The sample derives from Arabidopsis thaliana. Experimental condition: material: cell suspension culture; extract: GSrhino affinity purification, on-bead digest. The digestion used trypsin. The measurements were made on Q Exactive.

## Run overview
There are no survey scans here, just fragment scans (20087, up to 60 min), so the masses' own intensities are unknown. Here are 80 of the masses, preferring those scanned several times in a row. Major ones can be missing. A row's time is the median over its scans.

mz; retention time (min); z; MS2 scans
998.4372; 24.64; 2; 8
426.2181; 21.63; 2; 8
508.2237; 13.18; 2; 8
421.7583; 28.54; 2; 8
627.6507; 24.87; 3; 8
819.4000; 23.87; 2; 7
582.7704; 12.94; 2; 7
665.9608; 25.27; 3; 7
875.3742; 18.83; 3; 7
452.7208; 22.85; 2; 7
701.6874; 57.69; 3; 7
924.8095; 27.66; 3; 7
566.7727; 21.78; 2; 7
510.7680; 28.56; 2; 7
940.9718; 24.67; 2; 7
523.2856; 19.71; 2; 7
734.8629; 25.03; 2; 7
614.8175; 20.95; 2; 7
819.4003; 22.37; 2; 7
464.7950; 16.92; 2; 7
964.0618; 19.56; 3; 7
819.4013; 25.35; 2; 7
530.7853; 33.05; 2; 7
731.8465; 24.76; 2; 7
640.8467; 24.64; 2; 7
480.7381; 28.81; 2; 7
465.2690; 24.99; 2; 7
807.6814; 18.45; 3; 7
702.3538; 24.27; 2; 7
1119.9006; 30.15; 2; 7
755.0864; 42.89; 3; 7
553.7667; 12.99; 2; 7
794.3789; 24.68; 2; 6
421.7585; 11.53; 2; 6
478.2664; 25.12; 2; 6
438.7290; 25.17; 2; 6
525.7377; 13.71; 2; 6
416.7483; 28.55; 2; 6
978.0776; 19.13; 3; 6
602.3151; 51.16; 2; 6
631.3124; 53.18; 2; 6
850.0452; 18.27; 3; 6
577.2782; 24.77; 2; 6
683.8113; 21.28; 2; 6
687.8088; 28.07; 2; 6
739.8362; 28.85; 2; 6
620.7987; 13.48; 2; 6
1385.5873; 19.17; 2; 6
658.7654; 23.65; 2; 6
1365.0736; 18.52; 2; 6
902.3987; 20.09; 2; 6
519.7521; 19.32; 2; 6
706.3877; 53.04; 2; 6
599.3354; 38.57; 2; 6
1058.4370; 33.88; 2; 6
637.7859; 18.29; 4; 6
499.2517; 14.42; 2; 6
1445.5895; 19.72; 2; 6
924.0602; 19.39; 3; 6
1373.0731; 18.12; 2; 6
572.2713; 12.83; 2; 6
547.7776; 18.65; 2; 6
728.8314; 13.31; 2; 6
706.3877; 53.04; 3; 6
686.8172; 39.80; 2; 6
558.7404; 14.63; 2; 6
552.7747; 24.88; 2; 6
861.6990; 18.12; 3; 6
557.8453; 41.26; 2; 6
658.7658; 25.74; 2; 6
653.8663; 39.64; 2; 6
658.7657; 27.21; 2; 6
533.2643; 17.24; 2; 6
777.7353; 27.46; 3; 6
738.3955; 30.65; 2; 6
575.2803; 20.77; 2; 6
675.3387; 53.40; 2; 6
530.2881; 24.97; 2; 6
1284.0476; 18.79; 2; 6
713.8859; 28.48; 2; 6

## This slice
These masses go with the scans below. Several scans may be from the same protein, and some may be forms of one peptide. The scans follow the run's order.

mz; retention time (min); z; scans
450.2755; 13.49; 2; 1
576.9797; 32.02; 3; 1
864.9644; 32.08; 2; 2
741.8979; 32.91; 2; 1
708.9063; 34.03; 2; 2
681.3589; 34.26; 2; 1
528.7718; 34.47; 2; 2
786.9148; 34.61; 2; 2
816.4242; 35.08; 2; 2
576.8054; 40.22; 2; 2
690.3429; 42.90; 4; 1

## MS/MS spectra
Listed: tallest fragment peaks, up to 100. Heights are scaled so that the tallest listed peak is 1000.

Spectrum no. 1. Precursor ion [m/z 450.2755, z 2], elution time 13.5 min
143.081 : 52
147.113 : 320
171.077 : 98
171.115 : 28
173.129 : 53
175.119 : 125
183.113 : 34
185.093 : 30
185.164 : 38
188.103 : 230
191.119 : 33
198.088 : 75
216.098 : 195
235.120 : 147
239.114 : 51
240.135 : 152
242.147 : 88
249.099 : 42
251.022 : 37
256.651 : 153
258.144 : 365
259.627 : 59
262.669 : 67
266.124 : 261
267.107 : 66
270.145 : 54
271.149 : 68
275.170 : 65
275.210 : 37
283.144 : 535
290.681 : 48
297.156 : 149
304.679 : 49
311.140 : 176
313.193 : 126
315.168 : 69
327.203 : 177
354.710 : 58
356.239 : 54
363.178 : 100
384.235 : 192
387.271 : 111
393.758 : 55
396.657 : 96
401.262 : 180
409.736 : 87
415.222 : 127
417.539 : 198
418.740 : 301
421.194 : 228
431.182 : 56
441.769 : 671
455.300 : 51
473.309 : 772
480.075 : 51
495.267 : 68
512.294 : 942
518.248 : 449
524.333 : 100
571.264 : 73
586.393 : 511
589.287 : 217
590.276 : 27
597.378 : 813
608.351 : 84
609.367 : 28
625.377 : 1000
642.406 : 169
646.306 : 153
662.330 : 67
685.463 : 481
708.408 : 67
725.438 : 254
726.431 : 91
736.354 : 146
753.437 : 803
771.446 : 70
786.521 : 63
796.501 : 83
Possible sequences:
- RNLQLQK | 65%
From: Kinetochore protein SPC25 homolog (SPC25, Q93VK9), if the peptide is right
Fragment matches: 147.113 (y1), 256.651 (b4^2), 258.144 (y2-17), 271.149 (b2), 275.170 (y2), 304.679 (b5-17^2), 313.193 (b5^2), 356.239 (a3), 384.235 (b3), 495.267 (b4-17), 512.294 (b4), 608.351 (b5-17), 625.377 (b5), 725.438 (a6), 753.437 (b6)
Likely co-fragmented peptide: NTVIPTKK (2+), giving 216.098 (b2), 275.210 (y2), 315.168 (b3), 473.309 (y4), 586.393 (y5), 685.463 (y6)

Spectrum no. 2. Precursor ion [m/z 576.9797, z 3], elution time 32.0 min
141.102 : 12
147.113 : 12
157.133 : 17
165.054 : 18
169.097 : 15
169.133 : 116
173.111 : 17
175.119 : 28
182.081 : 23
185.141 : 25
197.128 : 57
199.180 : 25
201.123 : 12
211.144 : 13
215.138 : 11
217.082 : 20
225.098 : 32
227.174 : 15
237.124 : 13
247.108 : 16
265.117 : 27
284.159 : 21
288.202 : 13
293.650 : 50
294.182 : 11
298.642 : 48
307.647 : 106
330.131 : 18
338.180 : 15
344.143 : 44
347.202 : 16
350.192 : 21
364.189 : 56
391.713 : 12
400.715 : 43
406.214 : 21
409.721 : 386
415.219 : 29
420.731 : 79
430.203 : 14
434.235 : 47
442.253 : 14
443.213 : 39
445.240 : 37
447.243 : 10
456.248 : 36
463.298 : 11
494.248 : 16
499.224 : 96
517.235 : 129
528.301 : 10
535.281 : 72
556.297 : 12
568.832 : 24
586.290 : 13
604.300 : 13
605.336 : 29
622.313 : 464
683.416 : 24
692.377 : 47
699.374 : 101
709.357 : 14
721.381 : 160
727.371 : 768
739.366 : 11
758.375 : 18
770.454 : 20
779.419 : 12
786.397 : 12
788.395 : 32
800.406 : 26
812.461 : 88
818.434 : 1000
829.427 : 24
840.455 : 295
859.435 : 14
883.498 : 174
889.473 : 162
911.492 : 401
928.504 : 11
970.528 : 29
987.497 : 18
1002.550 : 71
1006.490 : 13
Possible sequences:
- RGSESPLLAPVSTSATR | 99%
From: Kinetochore protein SPC25 homolog (SPC25, Q93VK9)
Fragment matches: 141.102 (int(AP-28)), 169.097 (int(AP)), 169.133 (int(PV-28)), 175.119 (y1), 197.128 (int(PV)), 199.180 (int(LL-28)), 211.144 (int(PL)), 217.082 (int(SE)), 227.174 (int(LL)), 284.159 (int(PVS)), 298.642 (b6-18^2), 307.647 (b6^2), 347.202 (y3), 364.189 (b7^2), 400.715 (y8-18^2), 409.721 (y8^2), 420.731 (b8^2), 430.203 (b4), 434.235 (y4), 445.240 (y9^2), 447.243 (b9-18^2), 456.248 (b9^2), 499.224 (b5-18), 517.235 (b5), 535.281 (y5), 604.300 (y6-18), 622.313 (y6), 699.374 (a7), 709.357 (b7-18), 721.381 (y7), 727.371 (b7), 812.461 (a8), 818.434 (y8), 840.455 (b8), 883.498 (a9), 889.473 (y9), 911.492 (b9), 1002.550 (y10)

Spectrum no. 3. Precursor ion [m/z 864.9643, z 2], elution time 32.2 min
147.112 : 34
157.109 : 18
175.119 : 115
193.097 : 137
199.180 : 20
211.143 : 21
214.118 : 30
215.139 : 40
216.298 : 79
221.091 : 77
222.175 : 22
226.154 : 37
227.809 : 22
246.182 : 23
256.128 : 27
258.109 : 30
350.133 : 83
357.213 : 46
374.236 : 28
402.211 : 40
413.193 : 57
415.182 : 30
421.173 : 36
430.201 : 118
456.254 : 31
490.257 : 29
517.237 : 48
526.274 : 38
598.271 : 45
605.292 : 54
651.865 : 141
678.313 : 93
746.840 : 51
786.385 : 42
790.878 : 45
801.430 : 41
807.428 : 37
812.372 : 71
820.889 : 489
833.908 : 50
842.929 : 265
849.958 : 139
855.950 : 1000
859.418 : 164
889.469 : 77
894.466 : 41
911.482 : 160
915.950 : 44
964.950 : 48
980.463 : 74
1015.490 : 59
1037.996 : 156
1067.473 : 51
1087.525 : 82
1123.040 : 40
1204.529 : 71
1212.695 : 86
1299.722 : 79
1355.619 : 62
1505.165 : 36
The same neutral mass as scan 2, at another charge and at about the same time. The peaks in common include that scan's b4, b5, b9, b9^2, y1 and y9.
Possible sequences:
- RGSESPLLAPVSTSATR | 90%
From: Kinetochore protein SPC25 homolog (SPC25, Q93VK9)
Fragment matches: 157.109 (y1-18), 175.119 (y1), 402.211 (a4), 430.201 (b4), 456.254 (b9^2), 517.237 (b5), 605.292 (y6-17), 855.950 (parent-18^2), 889.469 (y9), 894.466 (b9-17), 911.482 (b9), 1212.695 (y12), 1299.722 (y13)

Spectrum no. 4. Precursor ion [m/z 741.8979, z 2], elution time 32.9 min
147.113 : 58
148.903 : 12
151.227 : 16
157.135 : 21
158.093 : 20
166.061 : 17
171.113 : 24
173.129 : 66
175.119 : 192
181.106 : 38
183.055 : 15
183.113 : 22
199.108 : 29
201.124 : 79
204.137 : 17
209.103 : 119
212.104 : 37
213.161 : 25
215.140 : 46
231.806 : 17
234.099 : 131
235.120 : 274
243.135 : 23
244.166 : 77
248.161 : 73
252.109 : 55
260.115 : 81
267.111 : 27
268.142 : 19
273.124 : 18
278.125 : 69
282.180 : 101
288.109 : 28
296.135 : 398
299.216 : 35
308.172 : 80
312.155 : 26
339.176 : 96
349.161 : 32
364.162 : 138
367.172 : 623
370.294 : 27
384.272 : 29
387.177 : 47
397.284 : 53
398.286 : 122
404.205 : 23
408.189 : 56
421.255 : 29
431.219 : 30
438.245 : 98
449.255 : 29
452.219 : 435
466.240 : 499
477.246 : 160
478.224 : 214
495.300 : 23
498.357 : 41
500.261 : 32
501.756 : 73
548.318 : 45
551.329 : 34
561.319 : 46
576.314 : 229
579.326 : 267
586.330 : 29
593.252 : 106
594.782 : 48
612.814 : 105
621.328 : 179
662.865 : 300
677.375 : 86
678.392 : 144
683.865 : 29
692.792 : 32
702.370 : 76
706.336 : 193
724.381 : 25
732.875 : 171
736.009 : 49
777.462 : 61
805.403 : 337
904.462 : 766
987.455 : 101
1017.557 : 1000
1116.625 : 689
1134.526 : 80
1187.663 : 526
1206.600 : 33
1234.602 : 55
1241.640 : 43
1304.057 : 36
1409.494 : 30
Possible sequences:
- GTHAVIVVIDSTDR | 99%
From: ADP-ribosylation factor-like protein 5 (AN1_LOCUS13750, A0A5S9XEW8)
Fragment matches: 158.093 (y1-17), 171.113 (int(AV)), 175.119 (y1), 209.103 (int(HA)), 213.161 (int(VI)), 268.142 (a3), 278.125 (b3-18), 296.135 (b3), 308.172 (int(HAV)), 339.176 (a4), 349.161 (b4-18), 367.172 (b4), 421.255 (int(HAVI)), 438.245 (a5), 466.240 (b5), 478.224 (y4), 551.329 (a6), 561.319 (b6-18), 579.326 (b6), 593.252 (y5), 662.865 (y12^2), 678.392 (b7), 706.336 (y6), 777.462 (b8), 805.403 (y7), 1017.557 (y9), 1116.625 (y10), 1187.663 (y11)

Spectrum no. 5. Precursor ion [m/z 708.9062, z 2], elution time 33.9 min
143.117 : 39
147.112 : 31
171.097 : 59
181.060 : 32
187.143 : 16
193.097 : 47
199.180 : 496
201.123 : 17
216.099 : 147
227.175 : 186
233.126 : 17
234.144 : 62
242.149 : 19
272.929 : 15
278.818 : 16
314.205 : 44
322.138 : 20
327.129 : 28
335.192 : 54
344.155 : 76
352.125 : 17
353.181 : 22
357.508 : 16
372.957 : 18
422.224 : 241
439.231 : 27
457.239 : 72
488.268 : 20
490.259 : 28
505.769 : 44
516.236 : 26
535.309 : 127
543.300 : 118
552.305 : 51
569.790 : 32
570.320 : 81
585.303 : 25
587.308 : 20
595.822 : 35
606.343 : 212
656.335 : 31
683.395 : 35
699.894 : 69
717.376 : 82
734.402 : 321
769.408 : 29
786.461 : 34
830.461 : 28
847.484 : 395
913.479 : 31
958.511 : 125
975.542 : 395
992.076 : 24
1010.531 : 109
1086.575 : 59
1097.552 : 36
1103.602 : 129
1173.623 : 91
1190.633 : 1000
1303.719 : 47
Possible sequences:
- IISQQLQALSTSK | 99%
From: a variant or close relative of Kinetochore protein SPC25 homolog (SPC25, Q93VK9)
Fragment matches: 147.112 (y1), 199.180 (a2), 201.123 (int(IS)), 216.099 (int(SQ)), 227.175 (b2), 234.144 (y2), 242.149 (int(QL)), 314.205 (b3), 335.192 (y3), 344.155 (int(SQQ)), 422.224 (y4), 457.239 (int(ISQQ)), 535.309 (y5), 543.300 (y10-18^2), 552.305 (y10^2), 570.320 (b5), 587.308 (y11-17^2), 595.822 (y11^2), 606.343 (y6), 699.894 (parent-18^2), 717.376 (y7-17), 734.402 (y7), 830.461 (y8-17), 847.484 (y8), 958.511 (y9-17), 975.542 (y9), 1086.575 (y10-17), 1103.602 (y10), 1190.633 (y11), 1303.719 (y12)
Likely co-fragmented peptide: GYTSPYFITNQK (2+), giving 322.138 (b3), 490.259 (y4), 913.479 (y7), 1010.531 (y8), 1097.552 (y9)

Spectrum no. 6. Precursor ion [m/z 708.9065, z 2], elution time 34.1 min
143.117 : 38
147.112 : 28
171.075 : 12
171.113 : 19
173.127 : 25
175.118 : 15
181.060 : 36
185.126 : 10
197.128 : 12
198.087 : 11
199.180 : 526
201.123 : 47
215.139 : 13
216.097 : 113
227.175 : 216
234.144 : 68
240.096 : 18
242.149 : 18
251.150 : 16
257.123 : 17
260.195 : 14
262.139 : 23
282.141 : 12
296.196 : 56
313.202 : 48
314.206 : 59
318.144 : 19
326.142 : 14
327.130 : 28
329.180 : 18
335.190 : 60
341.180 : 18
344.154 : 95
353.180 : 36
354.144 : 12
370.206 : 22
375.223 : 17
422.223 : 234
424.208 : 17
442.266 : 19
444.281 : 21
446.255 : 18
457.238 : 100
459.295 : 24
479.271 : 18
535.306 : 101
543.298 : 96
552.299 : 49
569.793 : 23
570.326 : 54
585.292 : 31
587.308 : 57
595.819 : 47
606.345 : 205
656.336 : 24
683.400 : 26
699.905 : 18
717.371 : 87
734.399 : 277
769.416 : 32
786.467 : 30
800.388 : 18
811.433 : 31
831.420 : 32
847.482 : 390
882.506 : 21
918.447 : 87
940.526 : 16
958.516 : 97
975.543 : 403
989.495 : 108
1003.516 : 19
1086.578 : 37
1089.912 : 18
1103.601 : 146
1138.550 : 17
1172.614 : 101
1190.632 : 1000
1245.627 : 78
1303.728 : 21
The same precursor as scan 5 and at about the same time. Recurring here: that scan's y7, y8, y9, y10, y10^2, y11, y11^2 and y12.
Possible sequences:
- IISQQLQALSTSK | 99%
From: a variant or close relative of Kinetochore protein SPC25 homolog (SPC25, Q93VK9)
Fragment matches: 147.112 (y1), 173.127 (int(IS-28)), 185.126 (int(AL)), 198.087 (int(SQ-18)), 199.180 (a2), 201.123 (int(IS)), 216.097 (int(SQ)), 227.175 (b2), 234.144 (y2), 242.149 (int(QL)), 257.123 (int(QQ)), 296.196 (b3-18), 314.206 (b3), 326.142 (int(SQQ-18)), 329.180 (int(ISQ)), 335.190 (y3), 344.154 (int(SQQ)), 370.206 (int(QQL)), 422.223 (y4), 442.266 (b4), 457.238 (int(ISQQ)), 479.271 (y9-18^2), 535.306 (y5), 543.298 (y10-18^2), 552.299 (y10^2), 570.326 (b5), 587.308 (y11-17^2), 595.819 (y11^2), 606.345 (y6), 683.400 (b6), 699.905 (parent-18^2), 717.371 (y7-17), 734.399 (y7), 847.482 (y8), 882.506 (b8), 958.516 (y9-17), 975.543 (y9), 1086.578 (y10-17), 1103.601 (y10), 1172.614 (y11-18), 1190.632 (y11), 1303.728 (y12)

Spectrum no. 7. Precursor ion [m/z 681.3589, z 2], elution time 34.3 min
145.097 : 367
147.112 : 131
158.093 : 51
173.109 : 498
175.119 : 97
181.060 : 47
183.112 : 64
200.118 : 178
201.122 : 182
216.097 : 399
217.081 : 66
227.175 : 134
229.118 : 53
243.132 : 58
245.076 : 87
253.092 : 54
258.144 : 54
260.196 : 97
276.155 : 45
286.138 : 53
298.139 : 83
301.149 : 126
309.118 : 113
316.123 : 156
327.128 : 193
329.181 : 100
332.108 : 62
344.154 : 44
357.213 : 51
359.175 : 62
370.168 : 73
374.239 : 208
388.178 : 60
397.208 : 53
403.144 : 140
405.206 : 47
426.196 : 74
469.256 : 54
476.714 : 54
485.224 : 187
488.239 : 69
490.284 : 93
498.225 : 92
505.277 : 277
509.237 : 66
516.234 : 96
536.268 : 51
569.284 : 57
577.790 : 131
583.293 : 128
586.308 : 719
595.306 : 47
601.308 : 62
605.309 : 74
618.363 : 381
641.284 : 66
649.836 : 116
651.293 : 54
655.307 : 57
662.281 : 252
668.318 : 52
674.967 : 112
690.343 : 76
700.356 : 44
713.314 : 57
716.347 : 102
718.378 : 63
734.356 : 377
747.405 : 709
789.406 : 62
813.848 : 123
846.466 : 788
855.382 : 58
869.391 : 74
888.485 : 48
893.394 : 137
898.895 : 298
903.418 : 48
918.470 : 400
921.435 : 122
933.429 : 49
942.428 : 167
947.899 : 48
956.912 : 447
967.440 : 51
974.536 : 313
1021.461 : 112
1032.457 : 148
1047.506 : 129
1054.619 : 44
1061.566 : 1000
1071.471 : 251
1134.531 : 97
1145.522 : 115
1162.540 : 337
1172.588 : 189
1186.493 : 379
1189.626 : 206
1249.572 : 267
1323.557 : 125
Possible sequences:
- TAQSQVELMNLK | 99%
From: Kinetochore protein SPC25 homolog (SPC25, Q93VK9)
Fragment matches: 145.097 (a2), 147.112 (y1), 260.196 (y2), 301.149 (b3), 344.154 (int(QSQ)), 357.213 (y3-17), 359.175 (int(LMN)), 370.168 (b4-18), 374.239 (y3), 388.178 (b4), 498.225 (b5-18), 505.277 (y4), 516.234 (b5), 586.308 (y10-18^2), 595.306 (y10^2), 618.363 (y5), 747.405 (y6), 846.466 (y7), 974.536 (y8), 1061.566 (y9), 1172.588 (y10-17), 1189.626 (y10)

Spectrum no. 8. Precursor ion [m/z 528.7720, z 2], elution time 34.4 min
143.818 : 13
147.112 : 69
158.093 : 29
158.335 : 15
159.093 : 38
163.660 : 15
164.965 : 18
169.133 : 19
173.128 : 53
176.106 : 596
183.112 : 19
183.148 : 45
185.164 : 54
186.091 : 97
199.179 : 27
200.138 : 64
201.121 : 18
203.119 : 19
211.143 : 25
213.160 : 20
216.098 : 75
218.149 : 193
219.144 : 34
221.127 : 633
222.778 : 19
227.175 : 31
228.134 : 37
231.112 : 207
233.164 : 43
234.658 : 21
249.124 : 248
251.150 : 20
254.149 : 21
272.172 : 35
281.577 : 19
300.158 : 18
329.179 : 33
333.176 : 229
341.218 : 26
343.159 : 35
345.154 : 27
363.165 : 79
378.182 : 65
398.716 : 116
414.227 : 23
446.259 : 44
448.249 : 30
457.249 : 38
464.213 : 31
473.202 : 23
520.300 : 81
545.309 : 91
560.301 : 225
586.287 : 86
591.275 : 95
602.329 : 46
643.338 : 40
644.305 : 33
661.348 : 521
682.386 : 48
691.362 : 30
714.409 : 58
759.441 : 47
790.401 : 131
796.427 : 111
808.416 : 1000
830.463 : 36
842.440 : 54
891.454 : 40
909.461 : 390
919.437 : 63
Possible sequences:
- FTFTNIDAK | 99%
From: Kinetochore protein SPC25 homolog (SPC25, Q93VK9)
Fragment matches: 147.112 (y1), 200.138 (y2-18), 201.121 (y2-17), 216.098 (int(TN)), 218.149 (y2), 221.127 (a2), 228.134 (int(NI)), 231.112 (b2-18), 249.124 (b2), 329.179 (int(TNI)), 333.176 (y3), 343.159 (int(NID)), 345.154 (int(FTN-18)), 363.165 (int(FTN)), 378.182 (b3-18), 446.259 (y4), 464.213 (int(TFTN)), 560.301 (y5), 643.338 (y6-18), 661.348 (y6), 790.401 (y7-18), 808.416 (y7), 891.454 (y8-18), 909.461 (y8)

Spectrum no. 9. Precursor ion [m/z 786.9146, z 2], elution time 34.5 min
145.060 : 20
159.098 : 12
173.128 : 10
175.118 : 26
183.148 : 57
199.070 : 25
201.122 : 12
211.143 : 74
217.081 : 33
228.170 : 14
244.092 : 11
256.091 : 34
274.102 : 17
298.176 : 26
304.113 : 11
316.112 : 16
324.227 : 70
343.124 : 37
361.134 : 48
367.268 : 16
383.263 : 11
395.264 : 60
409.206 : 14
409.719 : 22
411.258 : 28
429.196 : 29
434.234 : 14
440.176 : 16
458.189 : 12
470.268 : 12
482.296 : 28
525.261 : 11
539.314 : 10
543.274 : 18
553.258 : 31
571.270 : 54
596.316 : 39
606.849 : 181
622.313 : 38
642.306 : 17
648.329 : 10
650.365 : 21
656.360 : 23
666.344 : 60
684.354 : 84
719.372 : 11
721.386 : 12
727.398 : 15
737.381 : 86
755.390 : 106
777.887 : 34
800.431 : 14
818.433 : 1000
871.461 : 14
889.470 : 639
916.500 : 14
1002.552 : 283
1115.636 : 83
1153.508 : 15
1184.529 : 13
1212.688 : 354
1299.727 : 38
Relative to scan 3, the neutral mass is about 156.10 Da lighter. Recurring here: that scan's y1, y9, y12 and y13. Shifted by that mass: scan 3's b4 to 274.102 (b3 here), b5 to 361.134 (b4 here), b9 to 755.390 (b8 here).
Possible sequences:
- GSESPLLAPVSTSATR | 99%
From: Kinetochore protein SPC25 homolog (SPC25, Q93VK9)
Fragment matches: 145.060 (b2), 175.118 (y1), 183.148 (int(PL-28)), 199.070 (int(SE-18)), 211.143 (int(PL)), 217.081 (int(SE)), 256.091 (b3-18), 274.102 (b3), 298.176 (int(SPL)), 304.113 (int(SES)), 324.227 (int(PLL)), 343.124 (b4-18), 361.134 (b4), 395.264 (int(PLLA)), 409.719 (y8^2), 411.258 (int(SPLL)), 434.234 (y4), 440.176 (b5-18), 458.189 (b5), 543.274 (a6), 553.258 (b6-18), 571.270 (b6), 606.849 (y12^2), 622.313 (y6), 650.365 (y13^2), 656.360 (a7), 666.344 (b7-18), 684.354 (b7), 721.386 (y7), 727.398 (a8), 737.381 (b8-18), 755.390 (b8), 818.433 (y8), 871.461 (y9-18), 889.470 (y9), 1002.552 (y10), 1115.636 (y11), 1212.688 (y12), 1299.727 (y13)

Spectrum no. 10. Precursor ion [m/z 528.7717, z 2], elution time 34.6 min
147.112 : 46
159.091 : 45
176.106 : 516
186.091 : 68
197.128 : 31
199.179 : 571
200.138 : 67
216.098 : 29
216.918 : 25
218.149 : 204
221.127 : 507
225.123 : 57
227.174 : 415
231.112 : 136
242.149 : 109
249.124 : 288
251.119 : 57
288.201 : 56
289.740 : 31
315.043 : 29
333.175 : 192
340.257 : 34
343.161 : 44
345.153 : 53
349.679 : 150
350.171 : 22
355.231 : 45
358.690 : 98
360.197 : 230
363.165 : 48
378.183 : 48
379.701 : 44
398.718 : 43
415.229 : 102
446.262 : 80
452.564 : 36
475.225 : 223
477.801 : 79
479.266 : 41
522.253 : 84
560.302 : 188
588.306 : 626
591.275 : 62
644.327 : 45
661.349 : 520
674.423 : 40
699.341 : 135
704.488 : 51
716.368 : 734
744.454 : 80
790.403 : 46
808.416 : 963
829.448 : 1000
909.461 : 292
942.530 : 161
The same precursor as scan 8 and at about the same time. Shared peaks include that scan's y1, y2, y3, y4, y5, y6, y7 and y8.
Possible sequences:
- FTFTNIDAK | 99%
From: Kinetochore protein SPC25 homolog (SPC25, Q93VK9)
Fragment matches: 147.112 (y1), 200.138 (y2-18), 218.149 (y2), 221.127 (a2), 231.112 (b2-18), 249.124 (b2), 333.175 (y3), 343.161 (int(NID)), 345.153 (int(FTN-18)), 350.171 (int(TFT)), 363.165 (int(FTN)), 378.183 (b3-18), 446.262 (y4), 560.302 (y5), 644.327 (y6-17), 661.349 (y6), 790.403 (y7-18), 808.416 (y7), 909.461 (y8)

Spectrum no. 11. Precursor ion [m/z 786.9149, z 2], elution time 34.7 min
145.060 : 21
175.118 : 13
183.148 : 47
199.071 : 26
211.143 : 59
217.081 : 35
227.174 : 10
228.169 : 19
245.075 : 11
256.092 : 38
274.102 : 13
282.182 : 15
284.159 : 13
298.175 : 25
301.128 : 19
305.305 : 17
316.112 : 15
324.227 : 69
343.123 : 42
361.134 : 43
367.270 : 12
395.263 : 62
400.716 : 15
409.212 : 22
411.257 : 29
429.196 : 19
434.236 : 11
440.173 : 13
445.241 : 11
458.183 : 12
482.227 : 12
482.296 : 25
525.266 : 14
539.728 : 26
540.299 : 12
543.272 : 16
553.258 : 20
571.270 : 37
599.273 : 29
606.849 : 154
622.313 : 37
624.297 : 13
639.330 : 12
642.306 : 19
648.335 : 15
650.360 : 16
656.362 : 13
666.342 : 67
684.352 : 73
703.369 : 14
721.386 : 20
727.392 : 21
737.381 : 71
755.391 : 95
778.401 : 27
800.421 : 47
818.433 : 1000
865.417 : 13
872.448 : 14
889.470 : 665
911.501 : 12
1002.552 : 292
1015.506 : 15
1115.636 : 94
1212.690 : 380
The same precursor as scan 9 and at about the same time. The peaks in common include that scan's y7, y8, y9, y10, y11, y12, y12^2 and y13^2.
Possible sequences:
- GSESPLLAPVSTSATR | 99%
From: Kinetochore protein SPC25 homolog (SPC25, Q93VK9)
Fragment matches: 145.060 (b2), 175.118 (y1), 183.148 (int(PL-28)), 199.071 (int(SE-18)), 211.143 (int(PL)), 217.081 (int(SE)), 227.174 (int(LL)), 256.092 (b3-18), 274.102 (b3), 282.182 (int(LAP)), 284.159 (int(PVS)), 298.175 (int(SPL)), 324.227 (int(PLL)), 343.123 (b4-18), 361.134 (b4), 395.263 (int(PLLA)), 400.716 (y8-18^2), 411.257 (int(SPLL)), 434.236 (y4), 440.173 (b5-18), 445.241 (y9^2), 458.183 (b5), 543.272 (a6), 553.258 (b6-18), 571.270 (b6), 606.849 (y12^2), 622.313 (y6), 650.360 (y13^2), 656.362 (a7), 666.342 (b7-18), 684.352 (b7), 703.369 (y7-18), 721.386 (y7), 727.392 (a8), 737.381 (b8-18), 755.391 (b8), 778.401 (parent-17^2), 800.421 (y8-18), 818.433 (y8), 872.448 (y9-17), 889.470 (y9), 1002.552 (y10), 1115.636 (y11), 1212.690 (y12)

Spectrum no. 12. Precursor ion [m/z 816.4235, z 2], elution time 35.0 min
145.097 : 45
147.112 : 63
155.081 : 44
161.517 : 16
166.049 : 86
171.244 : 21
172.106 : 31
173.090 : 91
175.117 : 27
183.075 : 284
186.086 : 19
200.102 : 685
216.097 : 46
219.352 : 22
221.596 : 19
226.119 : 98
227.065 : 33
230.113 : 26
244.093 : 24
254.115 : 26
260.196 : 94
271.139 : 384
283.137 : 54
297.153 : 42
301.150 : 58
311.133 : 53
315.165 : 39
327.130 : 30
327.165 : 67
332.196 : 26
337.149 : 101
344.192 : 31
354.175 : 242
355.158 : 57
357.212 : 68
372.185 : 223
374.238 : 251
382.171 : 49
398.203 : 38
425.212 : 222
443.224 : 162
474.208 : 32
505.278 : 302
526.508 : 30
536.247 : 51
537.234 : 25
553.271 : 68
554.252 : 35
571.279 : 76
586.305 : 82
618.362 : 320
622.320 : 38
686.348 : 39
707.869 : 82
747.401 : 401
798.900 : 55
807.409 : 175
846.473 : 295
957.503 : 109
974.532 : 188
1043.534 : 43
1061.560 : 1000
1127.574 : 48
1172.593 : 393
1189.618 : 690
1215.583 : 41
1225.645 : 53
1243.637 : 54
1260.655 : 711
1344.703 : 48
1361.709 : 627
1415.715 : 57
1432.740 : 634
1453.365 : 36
Compared with scan 7, this peptide measures about 270.13 Da heavier. The peaks in common include that scan's y3, y4, y5, y6, y7, y8, y9 and y10. Moved by the same mass: that scan's b3 to 571.279 (b6 here).
Possible sequences:
- AQATAQSQVELMNLK | 99%
From: Kinetochore protein SPC25 homolog (SPC25, Q93VK9)
Fragment matches: 145.097 (int(AT-28)), 147.112 (y1), 155.081 (int(AT-18)), 172.106 (a2), 173.090 (int(AT)), 183.075 (b2-17), 200.102 (b2), 216.097 (int(QS)), 254.115 (b3-17), 260.196 (y2), 271.139 (b3), 283.137 (int(QAT-18)), 297.153 (int(SQV-18)), 301.150 (int(QAT)), 315.165 (int(SQV)), 344.192 (a4), 354.175 (b4-18), 355.158 (b4-17), 357.212 (y3-17), 372.185 (b4), 374.238 (y3), 425.212 (b5-18), 443.224 (b5), 505.278 (y4), 553.271 (b6-18), 554.252 (b6-17), 571.279 (b6), 586.305 (y10-18^2), 618.362 (y5), 622.320 (y11-17^2), 707.869 (y13-18^2), 747.401 (y6), 807.409 (parent-18^2), 846.473 (y7), 957.503 (y8-17), 974.532 (y8), 1061.560 (y9), 1127.574 (b11), 1172.593 (y10-17), 1189.618 (y10), 1243.637 (y11-17), 1260.655 (y11), 1361.709 (y12), 1415.715 (y13-17), 1432.740 (y13)

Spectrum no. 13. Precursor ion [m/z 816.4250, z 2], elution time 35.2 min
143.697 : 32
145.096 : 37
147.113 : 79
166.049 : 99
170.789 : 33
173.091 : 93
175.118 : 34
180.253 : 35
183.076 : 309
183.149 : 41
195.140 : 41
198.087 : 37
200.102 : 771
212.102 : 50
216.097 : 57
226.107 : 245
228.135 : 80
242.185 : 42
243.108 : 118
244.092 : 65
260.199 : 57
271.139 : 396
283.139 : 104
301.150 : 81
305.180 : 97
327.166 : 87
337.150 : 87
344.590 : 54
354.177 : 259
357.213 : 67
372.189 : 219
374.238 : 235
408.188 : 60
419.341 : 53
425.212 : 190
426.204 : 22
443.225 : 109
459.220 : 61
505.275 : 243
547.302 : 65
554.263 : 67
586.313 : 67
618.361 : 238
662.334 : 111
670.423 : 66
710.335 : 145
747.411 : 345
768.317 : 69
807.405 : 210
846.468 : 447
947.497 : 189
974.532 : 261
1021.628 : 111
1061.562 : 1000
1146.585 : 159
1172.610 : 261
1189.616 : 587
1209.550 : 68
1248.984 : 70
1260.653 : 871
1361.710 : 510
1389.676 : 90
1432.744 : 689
The same precursor as scan 12 and at about the same time. Recurring here: scan 12's y6, y7, y8, y9, y10, y11, y12 and y13.
Possible sequences:
- AQATAQSQVELMNLK | 99%
From: Kinetochore protein SPC25 homolog (SPC25, Q93VK9)
Fragment matches: 145.096 (int(AT-28)), 147.113 (y1), 173.091 (int(AT)), 183.076 (b2-17), 198.087 (int(QS-18)), 200.102 (b2), 216.097 (int(QS)), 228.135 (int(QV)), 242.185 (y2-18), 260.199 (y2), 271.139 (b3), 283.139 (int(QAT-18)), 301.150 (int(QAT)), 354.177 (b4-18), 357.213 (y3-17), 372.189 (b4), 374.238 (y3), 425.212 (b5-18), 426.204 (b5-17), 443.225 (b5), 505.275 (y4), 554.263 (b6-17), 586.313 (y10-18^2), 618.361 (y5), 747.411 (y6), 807.405 (parent-18^2), 846.468 (y7), 974.532 (y8), 1061.562 (y9), 1172.610 (y10-17), 1189.616 (y10), 1260.653 (y11), 1361.710 (y12), 1432.744 (y13)

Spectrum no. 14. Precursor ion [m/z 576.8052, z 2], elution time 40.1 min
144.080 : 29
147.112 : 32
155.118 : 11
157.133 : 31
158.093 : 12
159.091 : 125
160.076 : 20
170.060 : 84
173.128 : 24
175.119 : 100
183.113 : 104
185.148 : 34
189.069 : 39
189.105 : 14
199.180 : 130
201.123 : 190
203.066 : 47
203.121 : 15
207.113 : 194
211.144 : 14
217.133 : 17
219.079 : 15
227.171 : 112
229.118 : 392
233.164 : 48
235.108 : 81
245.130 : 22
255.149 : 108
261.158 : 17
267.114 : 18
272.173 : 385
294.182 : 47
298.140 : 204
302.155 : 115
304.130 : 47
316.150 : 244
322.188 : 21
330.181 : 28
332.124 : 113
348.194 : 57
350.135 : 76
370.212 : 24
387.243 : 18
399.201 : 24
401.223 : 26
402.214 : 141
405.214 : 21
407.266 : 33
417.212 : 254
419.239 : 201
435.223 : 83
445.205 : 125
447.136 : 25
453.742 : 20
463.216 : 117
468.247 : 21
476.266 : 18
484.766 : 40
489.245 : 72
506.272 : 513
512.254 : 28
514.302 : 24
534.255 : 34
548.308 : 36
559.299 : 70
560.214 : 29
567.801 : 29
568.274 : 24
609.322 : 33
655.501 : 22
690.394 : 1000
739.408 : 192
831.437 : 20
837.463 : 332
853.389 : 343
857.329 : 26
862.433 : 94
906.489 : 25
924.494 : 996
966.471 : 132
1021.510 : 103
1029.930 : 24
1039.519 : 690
Possible sequences:
- IDSFIASPFR | 99%
From: Kinetochore protein SPC25 homolog (SPC25, Q93VK9)
Fragment matches: 158.093 (y1-17), 175.119 (y1), 201.123 (a2), 203.066 (int(DS)), 207.113 (int(SF-28)), 217.133 (int(PF-28)), 229.118 (b2), 233.164 (int(FI-28)), 235.108 (int(SF)), 245.130 (int(PF)), 261.158 (int(FI)), 298.140 (b3-18), 316.150 (b3), 322.188 (y2), 330.181 (int(SFI-18)), 332.124 (int(DSF-18)), 348.194 (int(SFI)), 350.135 (int(DSF)), 402.214 (y3-17), 419.239 (y3), 435.223 (a4), 445.205 (b4-18), 453.742 (y8-18^2), 463.216 (b4), 489.245 (y4-17), 506.272 (y4), 559.299 (y5-18), 567.801 (parent-18^2), 690.394 (y6), 837.463 (y7), 906.489 (y8-18), 924.494 (y8), 1021.510 (y9-18), 1039.519 (y9)

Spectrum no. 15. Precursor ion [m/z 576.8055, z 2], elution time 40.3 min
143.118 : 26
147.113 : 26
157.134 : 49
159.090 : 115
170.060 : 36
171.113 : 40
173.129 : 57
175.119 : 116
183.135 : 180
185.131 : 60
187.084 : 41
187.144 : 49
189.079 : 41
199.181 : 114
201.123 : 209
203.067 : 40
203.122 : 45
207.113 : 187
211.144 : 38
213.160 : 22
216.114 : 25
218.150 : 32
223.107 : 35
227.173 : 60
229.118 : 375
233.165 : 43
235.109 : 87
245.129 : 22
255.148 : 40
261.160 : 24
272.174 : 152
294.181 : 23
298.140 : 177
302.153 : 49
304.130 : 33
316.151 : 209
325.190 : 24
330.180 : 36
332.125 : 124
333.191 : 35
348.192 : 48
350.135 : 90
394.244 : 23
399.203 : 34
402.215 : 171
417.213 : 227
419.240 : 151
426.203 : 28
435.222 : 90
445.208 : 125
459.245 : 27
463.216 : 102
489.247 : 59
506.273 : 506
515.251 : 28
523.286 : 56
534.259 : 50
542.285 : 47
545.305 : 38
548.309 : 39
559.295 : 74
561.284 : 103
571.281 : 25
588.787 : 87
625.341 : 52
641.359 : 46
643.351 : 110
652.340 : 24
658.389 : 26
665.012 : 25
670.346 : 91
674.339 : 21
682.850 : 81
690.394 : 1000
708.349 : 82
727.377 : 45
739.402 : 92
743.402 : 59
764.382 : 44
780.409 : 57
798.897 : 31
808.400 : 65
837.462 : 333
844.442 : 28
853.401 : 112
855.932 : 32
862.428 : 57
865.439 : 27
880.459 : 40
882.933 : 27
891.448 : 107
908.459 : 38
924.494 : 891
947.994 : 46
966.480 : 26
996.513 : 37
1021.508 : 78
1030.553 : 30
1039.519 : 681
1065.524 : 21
The same precursor as scan 14 and at about the same time. Recurring here: scan 14's b4, y1, y3, y4, y6, y7, y8 and y9.
Possible sequences:
- IDSFIASPFR | 99%
From: Kinetochore protein SPC25 homolog (SPC25, Q93VK9)
Fragment matches: 175.119 (y1), 201.123 (a2), 203.067 (int(DS)), 207.113 (int(SF-28)), 229.118 (b2), 233.165 (int(FI-28)), 235.109 (int(SF)), 245.129 (int(PF)), 261.160 (int(FI)), 298.140 (b3-18), 316.151 (b3), 330.180 (int(SFI-18)), 332.125 (int(DSF-18)), 348.192 (int(SFI)), 350.135 (int(DSF)), 402.215 (y3-17), 419.240 (y3), 435.222 (a4), 445.208 (b4-18), 463.216 (b4), 489.247 (y4-17), 506.273 (y4), 559.295 (y5-18), 690.394 (y6), 837.462 (y7), 924.494 (y8), 1021.508 (y9-18), 1039.519 (y9)

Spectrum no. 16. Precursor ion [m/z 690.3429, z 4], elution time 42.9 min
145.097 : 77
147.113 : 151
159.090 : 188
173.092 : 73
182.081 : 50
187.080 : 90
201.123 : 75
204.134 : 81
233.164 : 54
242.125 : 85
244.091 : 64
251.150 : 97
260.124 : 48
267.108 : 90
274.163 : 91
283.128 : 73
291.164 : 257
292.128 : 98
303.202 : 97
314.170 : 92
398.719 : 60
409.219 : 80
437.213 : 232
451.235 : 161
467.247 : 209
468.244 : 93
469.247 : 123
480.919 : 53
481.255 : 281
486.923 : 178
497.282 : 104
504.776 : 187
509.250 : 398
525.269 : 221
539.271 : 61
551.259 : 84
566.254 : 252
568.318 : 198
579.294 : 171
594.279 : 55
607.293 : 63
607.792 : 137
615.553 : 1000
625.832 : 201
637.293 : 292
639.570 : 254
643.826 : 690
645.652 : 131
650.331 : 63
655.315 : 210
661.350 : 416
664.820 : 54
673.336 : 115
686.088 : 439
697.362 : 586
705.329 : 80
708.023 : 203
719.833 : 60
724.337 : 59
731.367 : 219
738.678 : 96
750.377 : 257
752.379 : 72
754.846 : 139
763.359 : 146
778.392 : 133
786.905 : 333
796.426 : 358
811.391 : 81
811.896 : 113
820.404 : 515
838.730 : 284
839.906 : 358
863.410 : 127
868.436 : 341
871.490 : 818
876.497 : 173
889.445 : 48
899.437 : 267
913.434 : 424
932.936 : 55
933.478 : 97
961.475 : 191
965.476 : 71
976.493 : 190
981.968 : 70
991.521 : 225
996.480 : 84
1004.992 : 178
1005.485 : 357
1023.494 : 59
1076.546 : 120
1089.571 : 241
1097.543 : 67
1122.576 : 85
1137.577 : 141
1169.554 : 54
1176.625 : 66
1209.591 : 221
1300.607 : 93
Possible sequences:
- ADIHEAISWYNHALGFHVEAGHGVK | 99%
From: Kinetochore protein SPC25 homolog (SPC25, Q93VK9)
Fragment matches: 147.113 (y1), 159.090 (W immonium), 201.123 (int(IS)), 251.150 (int(IH)), 267.108 (int(HE)), 303.202 (y3), 314.170 (int(EAI)), 398.719 (y8^2), 409.219 (a4), 437.213 (b4), 467.247 (y9^2), 486.923 (y14^3), 497.282 (y5), 566.254 (b5), 568.318 (y6), 579.294 (y16^3), 615.553 (y22^4), 625.832 (y12^2), 637.293 (b6), 643.826 (y23^4), 661.350 (y13^2), 686.088 (parent-17^4), 697.362 (y7), 708.023 (y19^3), 750.377 (b7), 754.846 (b13^2), 778.392 (y15-17^2), 786.905 (y15^2), 796.426 (y8), 811.391 (b14^2), 811.896 (b14^2+i), 820.404 (y22^3), 839.906 (b15^2), 868.436 (y16^2), 913.434 (b16^2), 961.475 (y17^2), 981.968 (b17^2), 996.480 (y18-17^2), 1004.992 (y18^2), 1005.485 (b9-18), 1023.494 (b9), 1137.577 (y11), 1300.607 (b11)

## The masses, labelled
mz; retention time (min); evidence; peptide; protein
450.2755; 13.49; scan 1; RNLQLQK (uncertain); SPC25, if the peptide is right
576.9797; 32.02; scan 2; RGSESPLLAPVSTSATR; SPC25
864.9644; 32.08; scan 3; RGSESPLLAPVSTSATR; SPC25
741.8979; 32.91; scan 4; GTHAVIVVIDSTDR; ADP-ribosylation factor-like protein 5 (A0A5S9XEW8)
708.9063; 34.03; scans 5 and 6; IISQQLQALSTSK; a variant or close relative of SPC25
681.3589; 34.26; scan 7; TAQSQVELMNLK; SPC25
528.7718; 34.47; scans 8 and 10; FTFTNIDAK; SPC25
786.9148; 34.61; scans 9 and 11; GSESPLLAPVSTSATR; SPC25
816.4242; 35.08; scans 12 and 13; AQATAQSQVELMNLK; SPC25
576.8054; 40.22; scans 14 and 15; IDSFIASPFR; SPC25
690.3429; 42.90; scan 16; ADIHEAISWYNHALGFHVEAGHGVK; SPC25

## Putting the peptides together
- Scans 2, 3, 5, 6, 7, 8, 9, 10, 11, 12, 13, 14, 15 and 16: 8 peptides of Kinetochore protein SPC25 homolog (SPC25, Q93VK9) or of its close relatives. Scan 1 may belong here too.